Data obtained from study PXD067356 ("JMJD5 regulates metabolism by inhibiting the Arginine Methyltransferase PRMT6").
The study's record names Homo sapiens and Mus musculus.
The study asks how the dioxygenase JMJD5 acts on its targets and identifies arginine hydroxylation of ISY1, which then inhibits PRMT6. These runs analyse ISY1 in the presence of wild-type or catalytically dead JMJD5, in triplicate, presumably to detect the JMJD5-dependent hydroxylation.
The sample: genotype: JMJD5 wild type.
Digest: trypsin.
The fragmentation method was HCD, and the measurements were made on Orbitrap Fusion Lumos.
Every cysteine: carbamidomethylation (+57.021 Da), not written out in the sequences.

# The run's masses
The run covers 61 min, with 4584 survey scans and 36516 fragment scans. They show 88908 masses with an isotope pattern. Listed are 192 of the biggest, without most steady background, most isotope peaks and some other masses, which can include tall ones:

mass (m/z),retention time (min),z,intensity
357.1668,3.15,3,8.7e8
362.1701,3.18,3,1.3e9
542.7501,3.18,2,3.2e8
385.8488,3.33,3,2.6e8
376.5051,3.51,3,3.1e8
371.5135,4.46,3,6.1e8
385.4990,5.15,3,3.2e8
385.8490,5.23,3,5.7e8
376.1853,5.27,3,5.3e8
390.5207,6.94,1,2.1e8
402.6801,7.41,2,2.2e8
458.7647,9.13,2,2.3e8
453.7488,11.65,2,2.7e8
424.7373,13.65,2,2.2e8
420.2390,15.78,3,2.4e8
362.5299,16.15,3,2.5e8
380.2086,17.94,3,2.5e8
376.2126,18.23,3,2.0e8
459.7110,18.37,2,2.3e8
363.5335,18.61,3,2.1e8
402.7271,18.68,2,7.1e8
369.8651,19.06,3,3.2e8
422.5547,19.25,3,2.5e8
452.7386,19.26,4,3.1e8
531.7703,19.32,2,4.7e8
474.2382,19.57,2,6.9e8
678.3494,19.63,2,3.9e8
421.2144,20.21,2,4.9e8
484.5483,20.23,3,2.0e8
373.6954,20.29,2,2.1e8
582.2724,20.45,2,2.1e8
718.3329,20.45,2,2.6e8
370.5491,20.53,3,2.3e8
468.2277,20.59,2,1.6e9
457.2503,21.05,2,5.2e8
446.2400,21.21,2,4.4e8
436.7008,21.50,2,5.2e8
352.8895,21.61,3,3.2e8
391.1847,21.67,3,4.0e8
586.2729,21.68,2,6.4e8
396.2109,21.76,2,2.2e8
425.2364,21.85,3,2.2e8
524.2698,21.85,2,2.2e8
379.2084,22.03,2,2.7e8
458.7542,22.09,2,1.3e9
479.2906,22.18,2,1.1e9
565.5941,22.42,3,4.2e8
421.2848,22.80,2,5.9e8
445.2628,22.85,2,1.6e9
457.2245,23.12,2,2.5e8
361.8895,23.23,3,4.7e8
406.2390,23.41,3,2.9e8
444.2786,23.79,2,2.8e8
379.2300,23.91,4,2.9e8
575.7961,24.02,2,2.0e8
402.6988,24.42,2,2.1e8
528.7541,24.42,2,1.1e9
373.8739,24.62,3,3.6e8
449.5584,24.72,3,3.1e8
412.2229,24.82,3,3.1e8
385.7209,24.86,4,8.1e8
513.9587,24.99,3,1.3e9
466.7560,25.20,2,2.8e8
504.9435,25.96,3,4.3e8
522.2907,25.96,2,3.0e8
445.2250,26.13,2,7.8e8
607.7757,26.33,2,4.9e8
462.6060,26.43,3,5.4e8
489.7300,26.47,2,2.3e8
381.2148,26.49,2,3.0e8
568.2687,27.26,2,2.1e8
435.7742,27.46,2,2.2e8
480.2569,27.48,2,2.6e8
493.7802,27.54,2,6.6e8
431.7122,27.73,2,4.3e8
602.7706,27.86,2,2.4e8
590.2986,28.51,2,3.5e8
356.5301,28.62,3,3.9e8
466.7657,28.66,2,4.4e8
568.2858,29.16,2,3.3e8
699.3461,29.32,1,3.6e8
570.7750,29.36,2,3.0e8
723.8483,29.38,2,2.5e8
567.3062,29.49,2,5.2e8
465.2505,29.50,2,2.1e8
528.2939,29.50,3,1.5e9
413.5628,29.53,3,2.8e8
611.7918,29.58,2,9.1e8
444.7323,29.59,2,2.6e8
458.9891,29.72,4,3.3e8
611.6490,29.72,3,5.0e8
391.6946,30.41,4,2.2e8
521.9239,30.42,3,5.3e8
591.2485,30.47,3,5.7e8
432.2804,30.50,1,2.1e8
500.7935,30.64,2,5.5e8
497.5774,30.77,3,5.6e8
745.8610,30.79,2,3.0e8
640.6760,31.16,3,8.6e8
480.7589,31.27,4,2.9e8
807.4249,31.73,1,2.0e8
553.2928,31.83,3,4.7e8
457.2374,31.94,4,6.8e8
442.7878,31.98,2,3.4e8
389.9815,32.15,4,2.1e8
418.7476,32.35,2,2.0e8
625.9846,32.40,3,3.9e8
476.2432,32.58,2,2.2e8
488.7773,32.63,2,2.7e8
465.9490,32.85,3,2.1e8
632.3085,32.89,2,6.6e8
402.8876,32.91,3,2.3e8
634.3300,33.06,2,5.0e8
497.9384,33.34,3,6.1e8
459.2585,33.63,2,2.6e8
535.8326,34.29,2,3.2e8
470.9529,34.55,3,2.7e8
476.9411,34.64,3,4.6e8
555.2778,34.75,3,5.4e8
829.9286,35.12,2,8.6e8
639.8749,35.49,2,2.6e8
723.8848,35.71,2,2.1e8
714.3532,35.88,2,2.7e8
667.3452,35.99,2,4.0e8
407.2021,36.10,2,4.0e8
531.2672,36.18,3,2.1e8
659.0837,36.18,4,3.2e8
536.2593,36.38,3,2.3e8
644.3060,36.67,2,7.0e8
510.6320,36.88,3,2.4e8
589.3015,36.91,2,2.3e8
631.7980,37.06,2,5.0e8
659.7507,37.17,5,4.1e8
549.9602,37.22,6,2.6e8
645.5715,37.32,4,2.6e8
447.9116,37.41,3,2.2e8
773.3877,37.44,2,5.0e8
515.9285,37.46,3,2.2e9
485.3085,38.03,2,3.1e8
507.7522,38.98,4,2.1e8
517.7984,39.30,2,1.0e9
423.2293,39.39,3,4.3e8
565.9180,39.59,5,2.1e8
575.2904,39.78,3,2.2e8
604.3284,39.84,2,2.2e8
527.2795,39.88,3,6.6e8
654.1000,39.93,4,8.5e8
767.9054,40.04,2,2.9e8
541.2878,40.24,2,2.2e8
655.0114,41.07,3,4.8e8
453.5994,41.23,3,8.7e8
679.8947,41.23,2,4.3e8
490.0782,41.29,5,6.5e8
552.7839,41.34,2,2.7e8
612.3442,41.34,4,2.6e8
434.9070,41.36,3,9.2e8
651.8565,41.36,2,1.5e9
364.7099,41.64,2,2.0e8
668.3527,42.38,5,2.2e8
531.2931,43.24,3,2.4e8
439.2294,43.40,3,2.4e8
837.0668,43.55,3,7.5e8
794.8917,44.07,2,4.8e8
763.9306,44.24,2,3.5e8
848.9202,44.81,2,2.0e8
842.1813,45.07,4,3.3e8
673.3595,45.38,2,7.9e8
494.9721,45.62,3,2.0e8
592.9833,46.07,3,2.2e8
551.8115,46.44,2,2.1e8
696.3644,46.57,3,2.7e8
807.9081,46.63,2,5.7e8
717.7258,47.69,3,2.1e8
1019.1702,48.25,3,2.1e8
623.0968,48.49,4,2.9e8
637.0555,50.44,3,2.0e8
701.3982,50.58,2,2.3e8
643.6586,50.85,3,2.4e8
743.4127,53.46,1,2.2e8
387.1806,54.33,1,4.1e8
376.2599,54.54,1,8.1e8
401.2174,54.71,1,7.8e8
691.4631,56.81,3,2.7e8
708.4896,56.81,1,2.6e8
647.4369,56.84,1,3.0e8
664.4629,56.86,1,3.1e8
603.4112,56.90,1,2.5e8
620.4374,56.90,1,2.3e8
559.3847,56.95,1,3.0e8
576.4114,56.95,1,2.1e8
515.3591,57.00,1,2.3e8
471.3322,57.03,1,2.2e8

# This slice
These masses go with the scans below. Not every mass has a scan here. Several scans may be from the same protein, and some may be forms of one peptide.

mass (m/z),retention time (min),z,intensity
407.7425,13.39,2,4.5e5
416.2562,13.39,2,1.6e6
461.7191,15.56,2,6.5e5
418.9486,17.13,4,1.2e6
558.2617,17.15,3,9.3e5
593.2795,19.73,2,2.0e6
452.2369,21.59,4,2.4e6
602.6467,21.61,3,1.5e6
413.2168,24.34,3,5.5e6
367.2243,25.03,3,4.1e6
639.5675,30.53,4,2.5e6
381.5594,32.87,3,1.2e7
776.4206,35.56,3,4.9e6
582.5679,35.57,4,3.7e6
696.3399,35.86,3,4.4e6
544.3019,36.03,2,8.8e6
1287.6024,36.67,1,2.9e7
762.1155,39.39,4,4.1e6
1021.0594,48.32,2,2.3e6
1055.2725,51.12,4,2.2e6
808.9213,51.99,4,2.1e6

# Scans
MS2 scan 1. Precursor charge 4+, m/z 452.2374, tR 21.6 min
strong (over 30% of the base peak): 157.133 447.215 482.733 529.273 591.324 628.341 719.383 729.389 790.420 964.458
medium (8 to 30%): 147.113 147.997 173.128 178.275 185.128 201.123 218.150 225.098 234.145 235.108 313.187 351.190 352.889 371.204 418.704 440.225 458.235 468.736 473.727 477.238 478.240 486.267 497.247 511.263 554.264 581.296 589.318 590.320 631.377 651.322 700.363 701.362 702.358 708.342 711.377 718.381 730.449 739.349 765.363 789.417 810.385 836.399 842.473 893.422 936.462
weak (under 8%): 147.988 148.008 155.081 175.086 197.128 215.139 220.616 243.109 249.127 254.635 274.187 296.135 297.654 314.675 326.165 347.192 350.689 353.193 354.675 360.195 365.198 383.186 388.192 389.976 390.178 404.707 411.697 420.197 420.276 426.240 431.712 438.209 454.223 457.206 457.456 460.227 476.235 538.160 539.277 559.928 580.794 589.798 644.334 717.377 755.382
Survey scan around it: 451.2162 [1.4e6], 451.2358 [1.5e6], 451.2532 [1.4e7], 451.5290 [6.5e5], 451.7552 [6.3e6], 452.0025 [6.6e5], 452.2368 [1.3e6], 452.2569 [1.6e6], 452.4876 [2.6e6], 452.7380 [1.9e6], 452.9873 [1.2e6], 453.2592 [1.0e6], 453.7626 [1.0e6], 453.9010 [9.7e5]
Matches: {"GPARDPGGGAGAITVASHSK": "99%"}
From: Protein FAM83H (FAM83H, Q6ZRV2)
Peak labels:
- 147.11: y1
- 155.08: b2
- 173.13: TV-CO internal
- 197.13: IT-H2O internal
- 201.12: TV internal
- 215.14: IT internal
- 220.62: y4-H2O²⁺
- 225.10: SH internal
- 234.15: y2
- 243.11: GGGA internal
- 249.13: b5²⁺
- 296.14: ASH internal
- 297.65: b6²⁺
- 314.68: y6²⁺
- 326.17: b7²⁺
- 353.19: y3-H2O
- 354.68: b8²⁺
- 365.20: y7²⁺
- 371.20: y3
- 383.19: b9²⁺
- 418.70: b10²⁺
- 438.21: b11-H2O²⁺
- 440.23: y4-H2O
- 447.22: b11²⁺
- 458.24: y4
- 473.73: b12-H2O²⁺
- 482.73: b12²⁺
- 497.25: b5
- 511.26: y5-H2O
- 529.27: y5
- 539.28: b13²⁺
- 580.79: b14-H2O²⁺
- 589.80: b14²⁺
- 628.34: y6
- 651.32: b7
- 708.34: b8
- 711.38: y7-H2O
- 729.39: y7
- 765.36: b9
- 836.40: b10
- 842.47: y8
- 893.42: b11
- 936.46: a12
- 964.46: b12
Probable second peptide in the scan: LAQLEEAK, 2+, precursor 451.25. Ions: b2 185.13, y2 218.15, b3 313.19, y3 347.19, y4 476.24, y5 589.32, y6 717.38

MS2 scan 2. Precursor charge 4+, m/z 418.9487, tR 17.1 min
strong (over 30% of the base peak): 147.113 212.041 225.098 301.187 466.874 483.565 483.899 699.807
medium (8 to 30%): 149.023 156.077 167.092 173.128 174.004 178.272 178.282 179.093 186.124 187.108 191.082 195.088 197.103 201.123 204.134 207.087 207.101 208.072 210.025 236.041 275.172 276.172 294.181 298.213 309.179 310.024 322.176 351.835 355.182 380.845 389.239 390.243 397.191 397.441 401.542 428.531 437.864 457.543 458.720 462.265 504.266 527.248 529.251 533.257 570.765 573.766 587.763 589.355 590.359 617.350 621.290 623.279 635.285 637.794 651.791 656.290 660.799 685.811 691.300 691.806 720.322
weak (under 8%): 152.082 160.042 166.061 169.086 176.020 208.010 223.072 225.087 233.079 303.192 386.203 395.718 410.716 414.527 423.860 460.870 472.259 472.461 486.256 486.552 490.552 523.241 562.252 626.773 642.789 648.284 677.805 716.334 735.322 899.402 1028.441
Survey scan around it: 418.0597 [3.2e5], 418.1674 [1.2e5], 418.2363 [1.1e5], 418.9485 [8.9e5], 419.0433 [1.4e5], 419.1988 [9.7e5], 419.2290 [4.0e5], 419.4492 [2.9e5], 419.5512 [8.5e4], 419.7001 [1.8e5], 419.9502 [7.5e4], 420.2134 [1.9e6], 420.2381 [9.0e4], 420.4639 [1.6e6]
Matches: {"SHMDRERLDEEAGK": "99%"}
From: Protein lin-37 homolog (LIN37, Q96GY3)
Peak labels:
- 147.11: y1
- 186.12: y2-H2O
- 187.11: y2-NH3
- 197.10: a2
- 204.13: y2
- 207.09: b2-H2O
- 225.10: b2
- 275.17: y3
- 380.85: b9³⁺
- 386.20: y4-H2O
- 397.19: y13⁴⁺
- 397.44: y13⁴⁺ 13C
- 401.54: y10³⁺
- 423.86: b10³⁺
- 466.87: b11³⁺
- 483.57: y12³⁺
- 483.90: y12³⁺ 13C
- 490.55: b12³⁺
- 529.25: y13³⁺
- 533.26: y5
- 562.25: b9-NH3²⁺
- 570.77: b9²⁺
- 626.77: b10-NH3²⁺
- 635.29: b10²⁺
- 648.28: y6
- 691.30: b11-NH3²⁺
- 691.81: b11-NH3²⁺ 13C
- 699.81: b11²⁺
- 716.33: y12-NH3²⁺
- 735.32: b12²⁺

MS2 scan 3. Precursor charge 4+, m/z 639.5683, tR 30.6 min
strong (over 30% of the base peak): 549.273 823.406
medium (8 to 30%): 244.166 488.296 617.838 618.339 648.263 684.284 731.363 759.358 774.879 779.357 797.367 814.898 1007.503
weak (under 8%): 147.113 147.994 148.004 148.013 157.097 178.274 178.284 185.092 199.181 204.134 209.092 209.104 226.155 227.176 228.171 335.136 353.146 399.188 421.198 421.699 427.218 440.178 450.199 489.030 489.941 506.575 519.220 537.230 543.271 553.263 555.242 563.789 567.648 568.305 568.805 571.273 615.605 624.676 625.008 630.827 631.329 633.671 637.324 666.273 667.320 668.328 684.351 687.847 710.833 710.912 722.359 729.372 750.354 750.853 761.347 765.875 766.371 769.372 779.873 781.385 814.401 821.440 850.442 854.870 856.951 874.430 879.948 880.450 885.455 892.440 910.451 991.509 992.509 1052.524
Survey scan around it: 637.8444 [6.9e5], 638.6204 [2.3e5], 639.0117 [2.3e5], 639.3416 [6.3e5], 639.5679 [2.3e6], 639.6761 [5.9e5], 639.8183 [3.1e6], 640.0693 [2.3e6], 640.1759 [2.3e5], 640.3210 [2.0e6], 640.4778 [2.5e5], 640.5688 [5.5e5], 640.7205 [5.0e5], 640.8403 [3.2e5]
Matches: {"EPSGPSELIPSSTFSAHNRREEK": "90%"}
From: Protein LTV1 homolog (LTV1, Q96GA3)
Peak labels:
- 147.11: y1
- 157.10: PS-CO internal
- 185.09: PS internal
- 199.18: LI-CO internal
- 209.09: b2-H2O
- 209.10: AH internal
- 227.18: LI internal
- 353.15: b4-H2O
- 427.22: PSEL internal
- 450.20: b5-H2O
- 537.23: b6-H2O
- 549.27: y14³⁺
- 555.24: b6
- 563.79: y9²⁺
- 637.32: y10²⁺
- 666.27: b7-H2O
- 684.28: b7
- 687.85: y11²⁺
- 722.36: y12-H2O²⁺
- 731.36: y12²⁺
- 765.88: y13-H2O²⁺
- 766.37: y13-NH3²⁺
- 769.37: a8
- 774.88: y13²⁺
- 779.36: b8-H2O
- 797.37: b8
- 814.90: y14-NH3²⁺
- 823.41: y14²⁺
- 879.95: y15²⁺
- 880.45: y15²⁺ 13C
- 892.44: b9-H2O
- 910.45: b9
- 1007.50: b10

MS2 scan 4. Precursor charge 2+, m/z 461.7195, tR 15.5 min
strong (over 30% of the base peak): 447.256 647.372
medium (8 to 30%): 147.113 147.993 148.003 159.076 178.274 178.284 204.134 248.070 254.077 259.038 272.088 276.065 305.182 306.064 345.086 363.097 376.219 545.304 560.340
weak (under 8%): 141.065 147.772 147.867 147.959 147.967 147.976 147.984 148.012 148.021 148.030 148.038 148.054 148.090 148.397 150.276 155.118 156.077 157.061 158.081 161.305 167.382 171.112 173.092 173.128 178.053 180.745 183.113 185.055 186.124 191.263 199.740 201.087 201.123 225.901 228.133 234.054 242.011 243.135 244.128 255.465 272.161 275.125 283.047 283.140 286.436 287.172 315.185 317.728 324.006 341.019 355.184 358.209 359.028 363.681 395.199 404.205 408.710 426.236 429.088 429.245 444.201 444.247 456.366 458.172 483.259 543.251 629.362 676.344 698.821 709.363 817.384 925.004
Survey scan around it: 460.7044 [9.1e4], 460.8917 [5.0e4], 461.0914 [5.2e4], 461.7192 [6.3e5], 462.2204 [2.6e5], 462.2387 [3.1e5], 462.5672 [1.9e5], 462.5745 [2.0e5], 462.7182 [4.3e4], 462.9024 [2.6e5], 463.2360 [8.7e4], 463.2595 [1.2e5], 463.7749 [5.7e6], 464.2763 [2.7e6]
Matches: {"DCSIAATGK": "99%"}
From: Protein lin-37 homolog (LIN37, Q96GY3)
Peak labels:
- 141.07: TG-H2O internal
- 147.11: y1
- 159.08: TG internal
- 173.09: AT internal
- 173.13: SI-CO internal
- 183.11: SI-H2O internal
- 186.12: y2-H2O
- 201.12: SI internal
- 204.13: y2
- 244.13: AAT internal
- 248.07: a2
- 272.16: y6-NH3²⁺
- 276.07: b2
- 287.17: y3-H2O
- 305.18: y3
- 315.19: y7-H2O²⁺
- 345.09: b3-H2O
- 358.21: y4-H2O
- 363.10: b3
- 376.22: y4
- 395.20: y8-H2O²⁺
- 404.21: y8²⁺
- 429.25: y5-H2O
- 447.26: y5
- 458.17: b4-H2O
- 560.34: y6
- 629.36: y7-H2O
- 647.37: y7

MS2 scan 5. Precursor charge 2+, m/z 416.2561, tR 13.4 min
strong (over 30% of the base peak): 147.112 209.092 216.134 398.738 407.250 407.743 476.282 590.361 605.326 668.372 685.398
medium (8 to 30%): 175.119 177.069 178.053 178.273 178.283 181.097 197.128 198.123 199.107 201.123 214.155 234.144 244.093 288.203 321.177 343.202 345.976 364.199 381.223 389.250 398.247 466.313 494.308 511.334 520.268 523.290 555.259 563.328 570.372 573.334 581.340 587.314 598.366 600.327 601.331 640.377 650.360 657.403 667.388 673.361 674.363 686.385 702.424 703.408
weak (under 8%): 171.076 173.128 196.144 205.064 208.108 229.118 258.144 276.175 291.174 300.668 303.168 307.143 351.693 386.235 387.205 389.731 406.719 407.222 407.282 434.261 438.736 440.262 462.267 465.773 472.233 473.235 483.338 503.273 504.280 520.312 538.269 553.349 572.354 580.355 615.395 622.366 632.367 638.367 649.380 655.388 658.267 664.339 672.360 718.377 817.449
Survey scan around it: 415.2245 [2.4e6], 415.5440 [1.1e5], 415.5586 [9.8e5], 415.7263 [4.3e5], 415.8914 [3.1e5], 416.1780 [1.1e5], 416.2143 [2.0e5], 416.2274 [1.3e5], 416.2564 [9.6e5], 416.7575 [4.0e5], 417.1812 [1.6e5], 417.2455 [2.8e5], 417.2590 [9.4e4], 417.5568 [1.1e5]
Matches: {"QIRISSK": "98%"}
From: Protein LTV1 homolog (LTV1, Q96GA3)
Peak labels:
- 147.11: y1
- 173.13: IS-CO internal
- 201.12: IS internal
- 214.16: a2
- 216.13: y2-H2O
- 234.14: y2
- 291.17: b5-NH3²⁺
- 303.17: y3-H2O
- 321.18: y3
- 343.20: b6²⁺
- 381.22: b3-NH3
- 398.25: b3
- 407.25: parent-H2O²⁺
- 407.74: parent-NH3²⁺
- 434.26: y4
- 483.34: a4
- 494.31: b4-NH3
- 511.33: b4
- 570.37: a5
- 572.35: y5-H2O
- 573.33: y5-NH3
- 580.36: b5-H2O
- 581.34: b5-NH3
- 590.36: y5
- 598.37: b5
- 657.40: a6
- 667.39: b6-H2O
- 668.37: b6-NH3
- 685.40: b6

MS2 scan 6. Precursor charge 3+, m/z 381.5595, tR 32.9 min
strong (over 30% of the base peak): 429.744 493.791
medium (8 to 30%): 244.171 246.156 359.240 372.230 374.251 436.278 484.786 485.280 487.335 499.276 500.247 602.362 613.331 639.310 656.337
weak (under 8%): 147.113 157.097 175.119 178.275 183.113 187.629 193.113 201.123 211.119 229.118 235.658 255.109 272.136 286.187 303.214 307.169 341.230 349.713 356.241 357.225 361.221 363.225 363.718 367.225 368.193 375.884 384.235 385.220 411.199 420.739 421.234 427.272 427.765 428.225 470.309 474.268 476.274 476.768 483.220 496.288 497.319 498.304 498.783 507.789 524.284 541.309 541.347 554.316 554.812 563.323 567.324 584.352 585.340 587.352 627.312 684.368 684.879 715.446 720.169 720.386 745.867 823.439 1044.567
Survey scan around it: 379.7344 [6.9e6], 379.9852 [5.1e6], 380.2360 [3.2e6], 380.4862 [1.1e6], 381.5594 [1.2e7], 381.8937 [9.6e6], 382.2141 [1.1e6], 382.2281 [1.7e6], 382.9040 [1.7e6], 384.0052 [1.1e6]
Matches: {"[Carbamyl]-LDRLDLARK": "90%"}
From: Coatomer subunit epsilon (COPE, O14579)
Peak labels:
- 147.11: y1
- 157.10: b1
- 187.63: y3²⁺
- 201.12: LD-CO internal
- 229.12: LD internal
- 235.66: y4-NH3²⁺
- 244.17: y4²⁺
- 272.14: DR internal
- 286.19: y2-NH3
- 303.21: y2
- 341.23: LAR internal
- 349.71: y6-NH3²⁺
- 356.24: y3-H2O
- 357.23: y3-NH3
- 374.25: y3
- 375.88: parent-NH3³⁺
- 385.22: DRL internal
- 411.20: b3-NH3
- 427.27: y7-H2O²⁺
- 427.77: y7-NH3²⁺
- 428.23: b3
- 436.28: y7²⁺
- 470.31: y4-NH3
- 484.79: y8-H2O²⁺
- 485.28: y8-NH3²⁺
- 487.34: y4
- 493.79: y8²⁺
- 498.30: RLDL internal
- 498.78: b8²⁺
- 500.25: DRLD internal
- 524.28: b4-NH3
- 541.31: b4
- 584.35: y5-H2O
- 585.34: y5-NH3
- 602.36: y5
- 639.31: b5-NH3
- 656.34: b5
- 715.45: y6
- 823.44: b7-NH3

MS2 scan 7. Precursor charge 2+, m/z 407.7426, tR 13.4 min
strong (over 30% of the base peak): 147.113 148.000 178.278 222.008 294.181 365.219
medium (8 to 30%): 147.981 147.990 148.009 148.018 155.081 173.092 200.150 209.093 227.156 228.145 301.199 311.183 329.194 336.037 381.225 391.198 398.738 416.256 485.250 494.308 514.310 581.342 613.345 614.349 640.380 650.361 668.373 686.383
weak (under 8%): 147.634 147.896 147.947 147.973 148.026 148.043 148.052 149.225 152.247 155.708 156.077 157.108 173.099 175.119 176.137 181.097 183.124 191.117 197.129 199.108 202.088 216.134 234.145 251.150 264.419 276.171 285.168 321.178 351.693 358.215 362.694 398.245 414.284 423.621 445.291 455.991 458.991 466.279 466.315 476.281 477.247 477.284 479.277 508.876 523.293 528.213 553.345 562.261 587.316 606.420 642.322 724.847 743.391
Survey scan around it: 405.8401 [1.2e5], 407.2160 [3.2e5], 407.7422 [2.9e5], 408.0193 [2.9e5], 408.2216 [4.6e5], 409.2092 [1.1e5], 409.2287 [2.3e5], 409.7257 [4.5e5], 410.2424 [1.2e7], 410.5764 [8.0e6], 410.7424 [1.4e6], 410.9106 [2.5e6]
Compared with scan 5, this peptide measures about 17.03 Da lighter. Shared peaks include that scan's y1, y2 and y3. Moved by the same mass: that scan's b3 to 381.23, b4 to 494.31, b5 to 581.34, b6 to 668.37.
Matches: {"[Gln->pyro-Glu]-QIRISSK": "85%"}
From: Protein LTV1 homolog (LTV1, Q96GA3)
Peak labels:
- 147.11: y1
- 197.13: a2
- 216.13: y2-H2O
- 234.15: y2
- 321.18: y3
- 381.23: b3
- 398.74: parent-H2O²⁺
- 466.32: a4
- 477.28: b4-NH3
- 494.31: b4
- 553.35: a5
- 581.34: b5
- 640.38: a6
- 650.36: b6-H2O
- 668.37: b6

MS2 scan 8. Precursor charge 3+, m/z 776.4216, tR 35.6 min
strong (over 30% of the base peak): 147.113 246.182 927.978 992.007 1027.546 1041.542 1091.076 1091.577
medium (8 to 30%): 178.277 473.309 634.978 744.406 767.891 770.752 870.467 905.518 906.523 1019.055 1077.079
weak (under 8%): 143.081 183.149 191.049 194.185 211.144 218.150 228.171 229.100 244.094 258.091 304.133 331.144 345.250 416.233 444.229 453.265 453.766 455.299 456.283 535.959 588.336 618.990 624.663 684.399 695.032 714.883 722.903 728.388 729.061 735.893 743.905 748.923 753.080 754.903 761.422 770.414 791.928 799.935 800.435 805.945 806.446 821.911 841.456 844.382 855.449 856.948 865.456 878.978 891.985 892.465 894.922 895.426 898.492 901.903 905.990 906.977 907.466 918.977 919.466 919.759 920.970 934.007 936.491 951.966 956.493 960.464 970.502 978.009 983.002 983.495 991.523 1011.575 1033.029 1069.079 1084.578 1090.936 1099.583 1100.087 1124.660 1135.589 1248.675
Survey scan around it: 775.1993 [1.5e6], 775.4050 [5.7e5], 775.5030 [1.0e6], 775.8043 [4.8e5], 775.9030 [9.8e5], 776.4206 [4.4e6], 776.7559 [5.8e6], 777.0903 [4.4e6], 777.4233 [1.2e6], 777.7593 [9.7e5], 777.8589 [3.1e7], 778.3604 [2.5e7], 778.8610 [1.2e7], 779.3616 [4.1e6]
Matches: {"AAMGLGARGLLLSRENEDQVVK": "99%"}
From: 2-hydroxyacyl-CoA lyase 2 (ILVBL, A1L0T0)
Peak labels:
- 143.08: b2
- 147.11: y1
- 228.17: y2-H2O
- 244.09: EN internal
- 246.18: y2
- 331.14: b4
- 345.25: y3
- 416.23: a5
- 444.23: b5
- 455.30: y4-H2O
- 456.28: y4-NH3
- 473.31: y4
- 588.34: y5
- 684.40: b14²⁺
- 728.39: b8
- 729.06: y20³⁺
- 748.92: b15²⁺
- 770.41: parent-H2O³⁺
- 770.75: parent-NH3³⁺
- 791.93: y14-NH3²⁺
- 800.44: y14²⁺
- 805.95: b16²⁺
- 806.45: b16²⁺ 13C
- 870.47: b17²⁺
- 898.49: b10
- 918.98: b18-H2O²⁺
- 919.47: b18-NH3²⁺
- 927.98: b18²⁺
- 934.01: y17-NH3²⁺
- 960.46: y8
- 983.00: b19-H2O²⁺
- 983.50: b19-NH3²⁺
- 992.01: b19²⁺
- 1011.58: b11
- 1019.06: y19-NH3²⁺
- 1033.03: b20-NH3²⁺
- 1041.54: b20²⁺
- 1084.58: y20-NH3²⁺
- 1091.08: b21²⁺
- 1091.58: b21²⁺ 13C
- 1124.66: b12

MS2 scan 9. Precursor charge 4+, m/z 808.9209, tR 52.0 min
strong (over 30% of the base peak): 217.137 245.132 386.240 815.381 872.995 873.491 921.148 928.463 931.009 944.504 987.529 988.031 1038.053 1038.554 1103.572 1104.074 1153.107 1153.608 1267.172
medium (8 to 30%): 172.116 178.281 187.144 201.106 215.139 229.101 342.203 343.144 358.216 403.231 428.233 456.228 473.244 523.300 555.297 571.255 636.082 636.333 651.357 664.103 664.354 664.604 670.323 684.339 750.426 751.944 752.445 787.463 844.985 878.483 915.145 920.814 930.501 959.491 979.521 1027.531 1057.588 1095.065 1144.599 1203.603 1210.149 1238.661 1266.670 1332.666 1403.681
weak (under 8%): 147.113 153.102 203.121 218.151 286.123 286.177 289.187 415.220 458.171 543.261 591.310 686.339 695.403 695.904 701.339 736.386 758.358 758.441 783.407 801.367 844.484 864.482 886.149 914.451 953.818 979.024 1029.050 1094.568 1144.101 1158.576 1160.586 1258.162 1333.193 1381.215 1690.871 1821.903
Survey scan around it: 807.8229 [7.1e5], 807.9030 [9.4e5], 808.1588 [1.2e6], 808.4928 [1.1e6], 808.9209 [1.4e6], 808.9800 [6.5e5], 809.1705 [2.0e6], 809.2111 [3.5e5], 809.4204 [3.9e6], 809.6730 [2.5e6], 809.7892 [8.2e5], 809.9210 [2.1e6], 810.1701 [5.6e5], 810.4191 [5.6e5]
Matches: {"MLLDPMGGIVMTNDGNAILREIQVQHPAAK": "99%"}
From: T-complex protein 1 subunit gamma (CCT3, P49368)
Peak labels:
- 147.11: y1
- 201.11: PM-CO internal
- 217.14: a2
- 218.15: y2
- 229.10: PM internal
- 245.13: b2
- 286.12: PMG internal
- 289.19: y3
- 342.20: LLD internal
- 343.14: PMGG internal
- 358.22: b3
- 386.24: y4
- 456.23: PMGGI internal
- 473.24: b4
- 523.30: y5
- 555.30: PMGGIV internal
- 651.36: y6
- 695.40: y12²⁺
- 695.90: y12²⁺ 13C
- 701.34: b6
- 750.43: y7
- 751.94: y13²⁺
- 752.45: y13²⁺ 13C
- 758.36: b7
- 787.46: y14²⁺
- 815.38: b8
- 844.48: y15²⁺
- 844.99: y15²⁺ 13C
- 864.48: y16-NH3²⁺
- 873.00: y16²⁺
- 873.49: y16²⁺ 13C
- 878.48: y8
- 920.81: y26³⁺
- 928.46: b9
- 930.50: y17²⁺
- 931.01: y17²⁺ 13C
- 979.02: y18-NH3²⁺
- 979.52: y18-NH3²⁺ 13C
- 987.53: y18²⁺
- 988.03: y18²⁺ 13C
- 1027.53: b10
- 1029.05: y19-H2O²⁺
- 1038.05: y19²⁺
- 1038.55: y19²⁺ 13C
- 1094.57: y20-H2O²⁺
- 1095.07: y20-NH3²⁺
- 1103.57: y20²⁺
- 1104.07: y20²⁺ 13C
- 1144.10: y21-H2O²⁺
- 1144.60: y21-NH3²⁺
- 1153.11: y21²⁺
- 1153.61: y21²⁺ 13C
- 1158.58: b11
- 1258.16: y24-NH3²⁺
- 1266.67: y24²⁺

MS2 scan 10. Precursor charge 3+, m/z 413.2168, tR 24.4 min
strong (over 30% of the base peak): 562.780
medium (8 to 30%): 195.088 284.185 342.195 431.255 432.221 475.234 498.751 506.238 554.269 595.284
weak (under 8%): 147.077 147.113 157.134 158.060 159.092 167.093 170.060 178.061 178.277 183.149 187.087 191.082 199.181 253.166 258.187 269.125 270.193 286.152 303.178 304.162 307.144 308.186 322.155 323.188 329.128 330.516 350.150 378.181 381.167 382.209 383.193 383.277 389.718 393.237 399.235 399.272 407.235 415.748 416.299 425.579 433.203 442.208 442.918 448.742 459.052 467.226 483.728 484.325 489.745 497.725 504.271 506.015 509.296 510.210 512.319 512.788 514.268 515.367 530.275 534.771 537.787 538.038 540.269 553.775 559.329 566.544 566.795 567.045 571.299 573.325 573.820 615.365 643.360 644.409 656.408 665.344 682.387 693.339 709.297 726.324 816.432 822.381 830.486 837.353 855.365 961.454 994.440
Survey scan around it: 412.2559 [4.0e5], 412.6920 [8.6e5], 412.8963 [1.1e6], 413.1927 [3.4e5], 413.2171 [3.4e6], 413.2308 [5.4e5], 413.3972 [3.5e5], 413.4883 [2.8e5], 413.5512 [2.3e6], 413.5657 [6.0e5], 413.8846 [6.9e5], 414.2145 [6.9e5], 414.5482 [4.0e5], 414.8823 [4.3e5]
Matches: {"ILREMYERQ": "99%"}
From: Protein lin-37 homolog (LIN37, Q96GY3)
Peak labels:
- 147.08: y1
- 199.18: a2
- 270.19: LR internal
- 286.15: y2-NH3
- 303.18: y2
- 383.28: b3
- 399.24: LRE internal
- 432.22: y3
- 484.33: a4
- 497.73: y7-NH3²⁺
- 506.24: y7²⁺
- 512.32: b4
- 530.28: LREM internal
- 553.78: y8-H2O²⁺
- 554.27: y8-NH3²⁺
- 562.78: y8²⁺
- 595.28: y4
- 615.37: a5
- 643.36: b5
- 709.30: y5-NH3
- 726.32: y5
- 837.35: y6-H2O
- 855.37: y6
- 994.44: y7-NH3

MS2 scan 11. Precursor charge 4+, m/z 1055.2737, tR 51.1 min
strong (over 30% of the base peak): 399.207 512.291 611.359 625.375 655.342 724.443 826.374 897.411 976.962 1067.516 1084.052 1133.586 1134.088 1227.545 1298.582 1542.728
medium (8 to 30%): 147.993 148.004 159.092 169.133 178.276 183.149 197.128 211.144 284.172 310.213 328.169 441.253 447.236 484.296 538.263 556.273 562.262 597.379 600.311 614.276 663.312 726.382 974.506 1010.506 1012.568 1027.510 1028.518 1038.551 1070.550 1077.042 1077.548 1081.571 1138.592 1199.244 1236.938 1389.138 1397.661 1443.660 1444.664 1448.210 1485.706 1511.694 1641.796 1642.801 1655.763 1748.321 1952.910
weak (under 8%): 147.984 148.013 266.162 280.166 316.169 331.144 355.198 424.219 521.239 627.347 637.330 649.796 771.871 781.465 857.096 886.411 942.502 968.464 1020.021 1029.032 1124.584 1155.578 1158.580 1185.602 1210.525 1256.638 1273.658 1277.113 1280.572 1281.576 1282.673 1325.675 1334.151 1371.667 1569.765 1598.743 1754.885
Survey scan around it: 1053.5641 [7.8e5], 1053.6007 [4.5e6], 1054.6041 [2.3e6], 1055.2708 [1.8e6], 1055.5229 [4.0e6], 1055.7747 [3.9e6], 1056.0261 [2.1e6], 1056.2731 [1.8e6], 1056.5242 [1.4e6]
Matches: {"IPVMALVGNDAGWTQISREQVPSLGSNVACGLAYTDYHK": "99%"}
From: 2-hydroxyacyl-CoA lyase 2 (ILVBL, A1L0T0)
Peak labels:
- 159.09: W immonium
- 169.13: PV-CO internal
- 183.15: a2
- 197.13: PV internal
- 211.14: b2
- 266.16: y2-H2O
- 284.17: y2
- 310.21: b3
- 316.17: MAL internal
- 328.17: PVM internal
- 331.14: VAC internal
- 355.20: PSLG internal
- 399.21: PVMA internal
- 441.25: b4
- 447.24: y3
- 484.30: a5
- 512.29: b5
- 556.27: PSLGSN internal
- 562.26: y4
- 597.38: a6
- 611.36: PVMALV internal
- 614.28: y10²⁺
- 625.38: b6
- 649.80: y11²⁺
- 663.31: y5
- 724.44: b7
- 781.47: b8
- 826.37: y6
- 897.41: y7
- 976.96: y18²⁺
- 1020.02: b19²⁺
- 1027.51: y27³⁺
- 1067.52: y9
- 1081.57: b11
- 1084.05: b20²⁺
- 1124.58: b21-H2O²⁺
- 1133.59: b21²⁺
- 1134.09: b21²⁺ 13C
- 1138.59: b12
- 1210.53: y10-NH3
- 1227.55: y10
- 1273.66: b24-NH3²⁺
- 1280.57: y11-H2O
- 1281.58: y11-H2O 13C
- 1298.58: y11
- 1397.66: y12
- 1511.69: y13
- 1655.76: y15
- 1952.91: y18

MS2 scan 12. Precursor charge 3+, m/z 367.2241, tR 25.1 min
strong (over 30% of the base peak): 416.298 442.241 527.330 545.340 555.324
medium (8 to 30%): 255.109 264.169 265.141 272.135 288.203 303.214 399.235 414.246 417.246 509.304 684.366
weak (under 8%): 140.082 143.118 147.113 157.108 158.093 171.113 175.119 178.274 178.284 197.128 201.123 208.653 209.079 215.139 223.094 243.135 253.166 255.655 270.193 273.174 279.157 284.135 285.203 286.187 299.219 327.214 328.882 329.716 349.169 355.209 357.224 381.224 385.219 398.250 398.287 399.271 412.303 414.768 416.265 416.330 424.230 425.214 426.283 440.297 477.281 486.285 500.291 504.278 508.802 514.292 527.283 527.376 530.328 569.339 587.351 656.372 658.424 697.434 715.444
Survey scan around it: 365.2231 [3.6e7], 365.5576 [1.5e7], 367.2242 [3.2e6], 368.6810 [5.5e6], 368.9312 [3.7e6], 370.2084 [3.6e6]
Matches: {"DRLGLEIRK": "99%"}
From: Kinetochore protein Spc25 (SPC25, Q9HBM1)
Peak labels:
- 143.12: LG-CO internal
- 147.11: y1
- 171.11: LG internal
- 208.65: y3²⁺
- 215.14: LE-CO internal
- 243.14: LE internal
- 255.11: b2-NH3
- 264.17: y4-H2O²⁺
- 270.19: RL internal
- 272.14: b2
- 273.17: y4²⁺
- 285.20: y2-H2O
- 286.19: y2-NH3
- 303.21: y2
- 327.21: RLG internal
- 328.88: y8³⁺
- 329.72: y5²⁺
- 357.22: a3
- 381.22: EIR-H2O internal
- 385.22: b3
- 398.29: y3-H2O
- 399.24: EIR internal
- 399.27: y3-NH3
- 414.25: a4
- 414.77: y7²⁺
- 416.30: y3
- 424.23: b4-H2O
- 425.21: b4-NH3
- 440.30: RLGL internal
- 442.24: b4
- 477.28: b8²⁺
- 527.33: y4-H2O
- 545.34: y4
- 555.32: b5
- 656.37: a6
- 658.42: y5
- 684.37: b6
- 697.43: y6-H2O
- 715.44: y6

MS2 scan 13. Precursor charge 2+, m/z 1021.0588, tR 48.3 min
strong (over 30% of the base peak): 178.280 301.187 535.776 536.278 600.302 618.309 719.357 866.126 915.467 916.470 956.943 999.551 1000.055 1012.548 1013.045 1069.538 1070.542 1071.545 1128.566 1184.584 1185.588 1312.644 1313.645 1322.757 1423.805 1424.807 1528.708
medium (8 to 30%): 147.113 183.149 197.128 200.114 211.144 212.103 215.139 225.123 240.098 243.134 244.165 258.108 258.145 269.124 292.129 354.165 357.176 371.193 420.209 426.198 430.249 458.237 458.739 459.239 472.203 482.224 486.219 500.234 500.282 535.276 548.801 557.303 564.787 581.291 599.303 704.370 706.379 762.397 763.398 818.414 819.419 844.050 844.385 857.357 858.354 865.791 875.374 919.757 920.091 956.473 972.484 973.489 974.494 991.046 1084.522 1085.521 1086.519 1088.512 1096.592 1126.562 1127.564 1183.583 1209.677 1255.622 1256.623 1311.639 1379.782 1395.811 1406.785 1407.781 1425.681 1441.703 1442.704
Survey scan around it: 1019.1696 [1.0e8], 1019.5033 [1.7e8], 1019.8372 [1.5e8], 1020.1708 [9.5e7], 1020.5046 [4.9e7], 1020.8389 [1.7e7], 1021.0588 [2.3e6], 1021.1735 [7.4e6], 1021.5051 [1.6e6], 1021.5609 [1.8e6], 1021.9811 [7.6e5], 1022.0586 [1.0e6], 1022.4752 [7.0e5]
Matches: no peptide assigned

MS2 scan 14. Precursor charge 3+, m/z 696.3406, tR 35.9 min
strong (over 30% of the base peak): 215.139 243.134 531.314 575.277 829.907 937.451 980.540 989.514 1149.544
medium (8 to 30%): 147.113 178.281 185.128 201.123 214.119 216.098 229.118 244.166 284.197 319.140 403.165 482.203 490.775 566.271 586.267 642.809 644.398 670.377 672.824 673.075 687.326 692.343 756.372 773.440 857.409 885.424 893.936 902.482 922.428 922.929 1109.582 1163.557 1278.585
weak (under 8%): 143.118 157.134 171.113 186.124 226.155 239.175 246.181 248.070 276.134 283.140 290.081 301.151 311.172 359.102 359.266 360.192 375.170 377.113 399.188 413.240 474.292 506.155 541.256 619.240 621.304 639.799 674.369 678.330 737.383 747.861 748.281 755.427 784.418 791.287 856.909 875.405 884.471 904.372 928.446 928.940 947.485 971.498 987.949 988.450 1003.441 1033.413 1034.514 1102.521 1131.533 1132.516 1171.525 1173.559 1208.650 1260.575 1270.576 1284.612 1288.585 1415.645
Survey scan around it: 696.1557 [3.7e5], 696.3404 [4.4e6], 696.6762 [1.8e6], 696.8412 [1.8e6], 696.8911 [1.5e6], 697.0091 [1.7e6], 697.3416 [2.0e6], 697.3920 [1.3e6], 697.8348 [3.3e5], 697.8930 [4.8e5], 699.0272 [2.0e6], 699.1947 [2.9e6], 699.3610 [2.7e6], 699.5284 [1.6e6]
Matches: {"[Carbamyl]-GISQFQVLGSQSRDCHPK": "65%"}
From: AT-rich interactive domain-containing protein 5B (ARID5B, Q14865), if the peptide is right
Peak labels:
- 147.11: y1
- 186.12: a2
- 214.12: b2
- 226.16: y2-H2O
- 244.17: y2
- 283.14: b3-H2O
- 301.15: b3
- 541.26: y4
- 586.27: y10²⁺
- 642.81: y11²⁺
- 692.34: y12²⁺
- 747.86: y13-NH3²⁺
- 756.37: y13²⁺
- 829.91: y14²⁺
- 885.42: y15-NH3²⁺
- 893.94: y15²⁺
- 922.43: b16²⁺
- 922.93: b16²⁺ 13C
- 928.45: y16-H2O²⁺
- 928.94: y16-NH3²⁺
- 937.45: y16²⁺
- 1171.53: y10
- 1284.61: y11

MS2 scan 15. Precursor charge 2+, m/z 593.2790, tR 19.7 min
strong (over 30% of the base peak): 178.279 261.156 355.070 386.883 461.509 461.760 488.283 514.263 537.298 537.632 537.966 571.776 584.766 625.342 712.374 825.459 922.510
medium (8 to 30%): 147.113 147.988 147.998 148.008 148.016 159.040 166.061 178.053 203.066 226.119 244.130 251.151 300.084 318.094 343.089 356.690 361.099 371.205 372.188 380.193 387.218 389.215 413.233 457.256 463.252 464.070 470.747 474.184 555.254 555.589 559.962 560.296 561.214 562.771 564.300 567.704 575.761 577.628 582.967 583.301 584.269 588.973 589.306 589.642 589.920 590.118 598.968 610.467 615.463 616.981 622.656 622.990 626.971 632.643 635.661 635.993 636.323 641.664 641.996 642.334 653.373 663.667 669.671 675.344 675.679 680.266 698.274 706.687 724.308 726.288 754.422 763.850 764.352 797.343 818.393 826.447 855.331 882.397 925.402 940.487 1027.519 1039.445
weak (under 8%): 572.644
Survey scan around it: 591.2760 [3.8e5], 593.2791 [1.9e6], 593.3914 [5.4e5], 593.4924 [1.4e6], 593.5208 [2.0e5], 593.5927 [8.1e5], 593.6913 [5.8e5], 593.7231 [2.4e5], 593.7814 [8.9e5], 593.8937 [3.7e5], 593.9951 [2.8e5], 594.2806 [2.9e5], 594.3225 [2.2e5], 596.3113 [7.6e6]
Matches: {"[Carbamyl]-DSDLSHVQNK": "90%"}
From: Heterogeneous nuclear ribonucleoprotein Q (SYNCRIP, O60506)
Peak labels:
- 147.11: y1
- 159.04: b1
- 244.13: y2-NH3
- 261.16: y2
- 343.09: b3-H2O
- 356.69: y6²⁺
- 361.10: b3
- 371.21: y3-H2O
- 372.19: y3-NH3
- 389.22: y3
- 413.23: y7²⁺
- 470.75: y8²⁺
- 474.18: b4
- 488.28: y4
- 514.26: y9²⁺
- 561.21: b5
- 584.27: parent-H2O²⁺
- 584.77: parent-NH3²⁺
- 625.34: y5
- 680.27: b6-H2O
- 698.27: b6
- 712.37: y6
- 797.34: b7
- 825.46: y7
- 925.40: b8
- 940.49: y8
- 1027.52: y9
- 1039.45: b9

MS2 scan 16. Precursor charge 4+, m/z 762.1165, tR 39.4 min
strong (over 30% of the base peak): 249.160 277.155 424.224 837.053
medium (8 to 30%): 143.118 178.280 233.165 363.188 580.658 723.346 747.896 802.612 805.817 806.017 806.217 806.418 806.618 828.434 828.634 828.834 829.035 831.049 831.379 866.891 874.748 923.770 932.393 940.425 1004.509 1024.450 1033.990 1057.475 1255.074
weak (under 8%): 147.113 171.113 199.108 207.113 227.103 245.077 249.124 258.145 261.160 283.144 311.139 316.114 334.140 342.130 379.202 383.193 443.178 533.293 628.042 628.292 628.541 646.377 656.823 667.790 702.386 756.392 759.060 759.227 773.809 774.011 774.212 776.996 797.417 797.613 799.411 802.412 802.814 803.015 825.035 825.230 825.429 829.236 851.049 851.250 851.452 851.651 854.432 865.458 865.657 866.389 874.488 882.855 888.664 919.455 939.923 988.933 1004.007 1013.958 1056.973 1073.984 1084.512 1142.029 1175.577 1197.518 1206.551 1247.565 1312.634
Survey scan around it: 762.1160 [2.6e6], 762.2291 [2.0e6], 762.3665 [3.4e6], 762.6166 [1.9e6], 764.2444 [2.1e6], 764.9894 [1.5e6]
Matches: {"LYFLPEDTPQGRNSDHGEDEVIAVSEK": "99%"}
From: AT-rich interactive domain-containing protein 5B (ARID5B, Q14865)
Peak labels:
- 147.11: y1
- 249.16: a2
- 258.15: y2-H2O
- 277.16: b2
- 342.13: PED internal
- 363.19: y3
- 424.22: b3
- 443.18: PEDT internal
- 533.29: y5
- 646.38: y6
- 656.82: y12²⁺
- 723.35: y20³⁺
- 837.05: y23³⁺
- 874.49: y8
- 874.75: y24³⁺
- 923.77: y25³⁺
- 1033.99: y19²⁺
- 1084.51: y20²⁺
- 1142.03: y21²⁺
- 1175.58: y11
- 1206.55: y22²⁺
- 1255.07: y23²⁺
- 1312.63: y12

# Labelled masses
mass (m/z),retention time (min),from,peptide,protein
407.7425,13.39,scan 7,[Gln->pyro-Glu]-QIRISSK,LTV1
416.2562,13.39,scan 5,QIRISSK,LTV1
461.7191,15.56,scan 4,DCSIAATGK,LIN37
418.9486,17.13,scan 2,SHMDRERLDEEAGK,LIN37
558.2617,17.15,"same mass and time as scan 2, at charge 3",SHMDRERLDEEAGK,LIN37
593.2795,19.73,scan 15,[Carbamyl]-DSDLSHVQNK,SYNCRIP
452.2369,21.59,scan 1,GPARDPGGGAGAITVASHSK,FAM83H
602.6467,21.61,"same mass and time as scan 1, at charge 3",GPARDPGGGAGAITVASHSK,FAM83H
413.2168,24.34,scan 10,ILREMYERQ,LIN37
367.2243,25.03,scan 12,DRLGLEIRK,SPC25
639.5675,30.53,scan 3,EPSGPSELIPSSTFSAHNRREEK,LTV1
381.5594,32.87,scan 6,[Carbamyl]-LDRLDLARK,COPE
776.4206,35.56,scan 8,AAMGLGARGLLLSRENEDQVVK,ILVBL
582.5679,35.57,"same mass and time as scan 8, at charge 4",AAMGLGARGLLLSRENEDQVVK,ILVBL
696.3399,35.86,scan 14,[Carbamyl]-GISQFQVLGSQSRDCHPK (uncertain),"ARID5B, if the peptide is right"
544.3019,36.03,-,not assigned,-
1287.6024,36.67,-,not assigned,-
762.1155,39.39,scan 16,LYFLPEDTPQGRNSDHGEDEVIAVSEK,ARID5B
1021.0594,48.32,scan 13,not assigned,-
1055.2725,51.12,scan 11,IPVMALVGNDAGWTQISREQVPSLGSNVACGLAYTDYHK,ILVBL
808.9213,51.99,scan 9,MLLDPMGGIVMTNDGNAILREIQVQHPAAK,CCT3

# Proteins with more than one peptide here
- Scans 2, 4 and 10: 3 peptides of Protein lin-37 homolog (LIN37, Q96GY3). These scans cover residues 33-46, 55-63 and 238-246 of its 246 residues.
- Scans 3, 5 and 7: 2 peptides of Protein LTV1 homolog (LTV1, Q96GA3). These scans cover residues 74-96 and 375-381 of its 475 residues.
- Scans 8 and 11: 2 peptides of 2-hydroxyacyl-CoA lyase 2 (ILVBL, A1L0T0). These scans cover residues 539-599 of its 632 residues.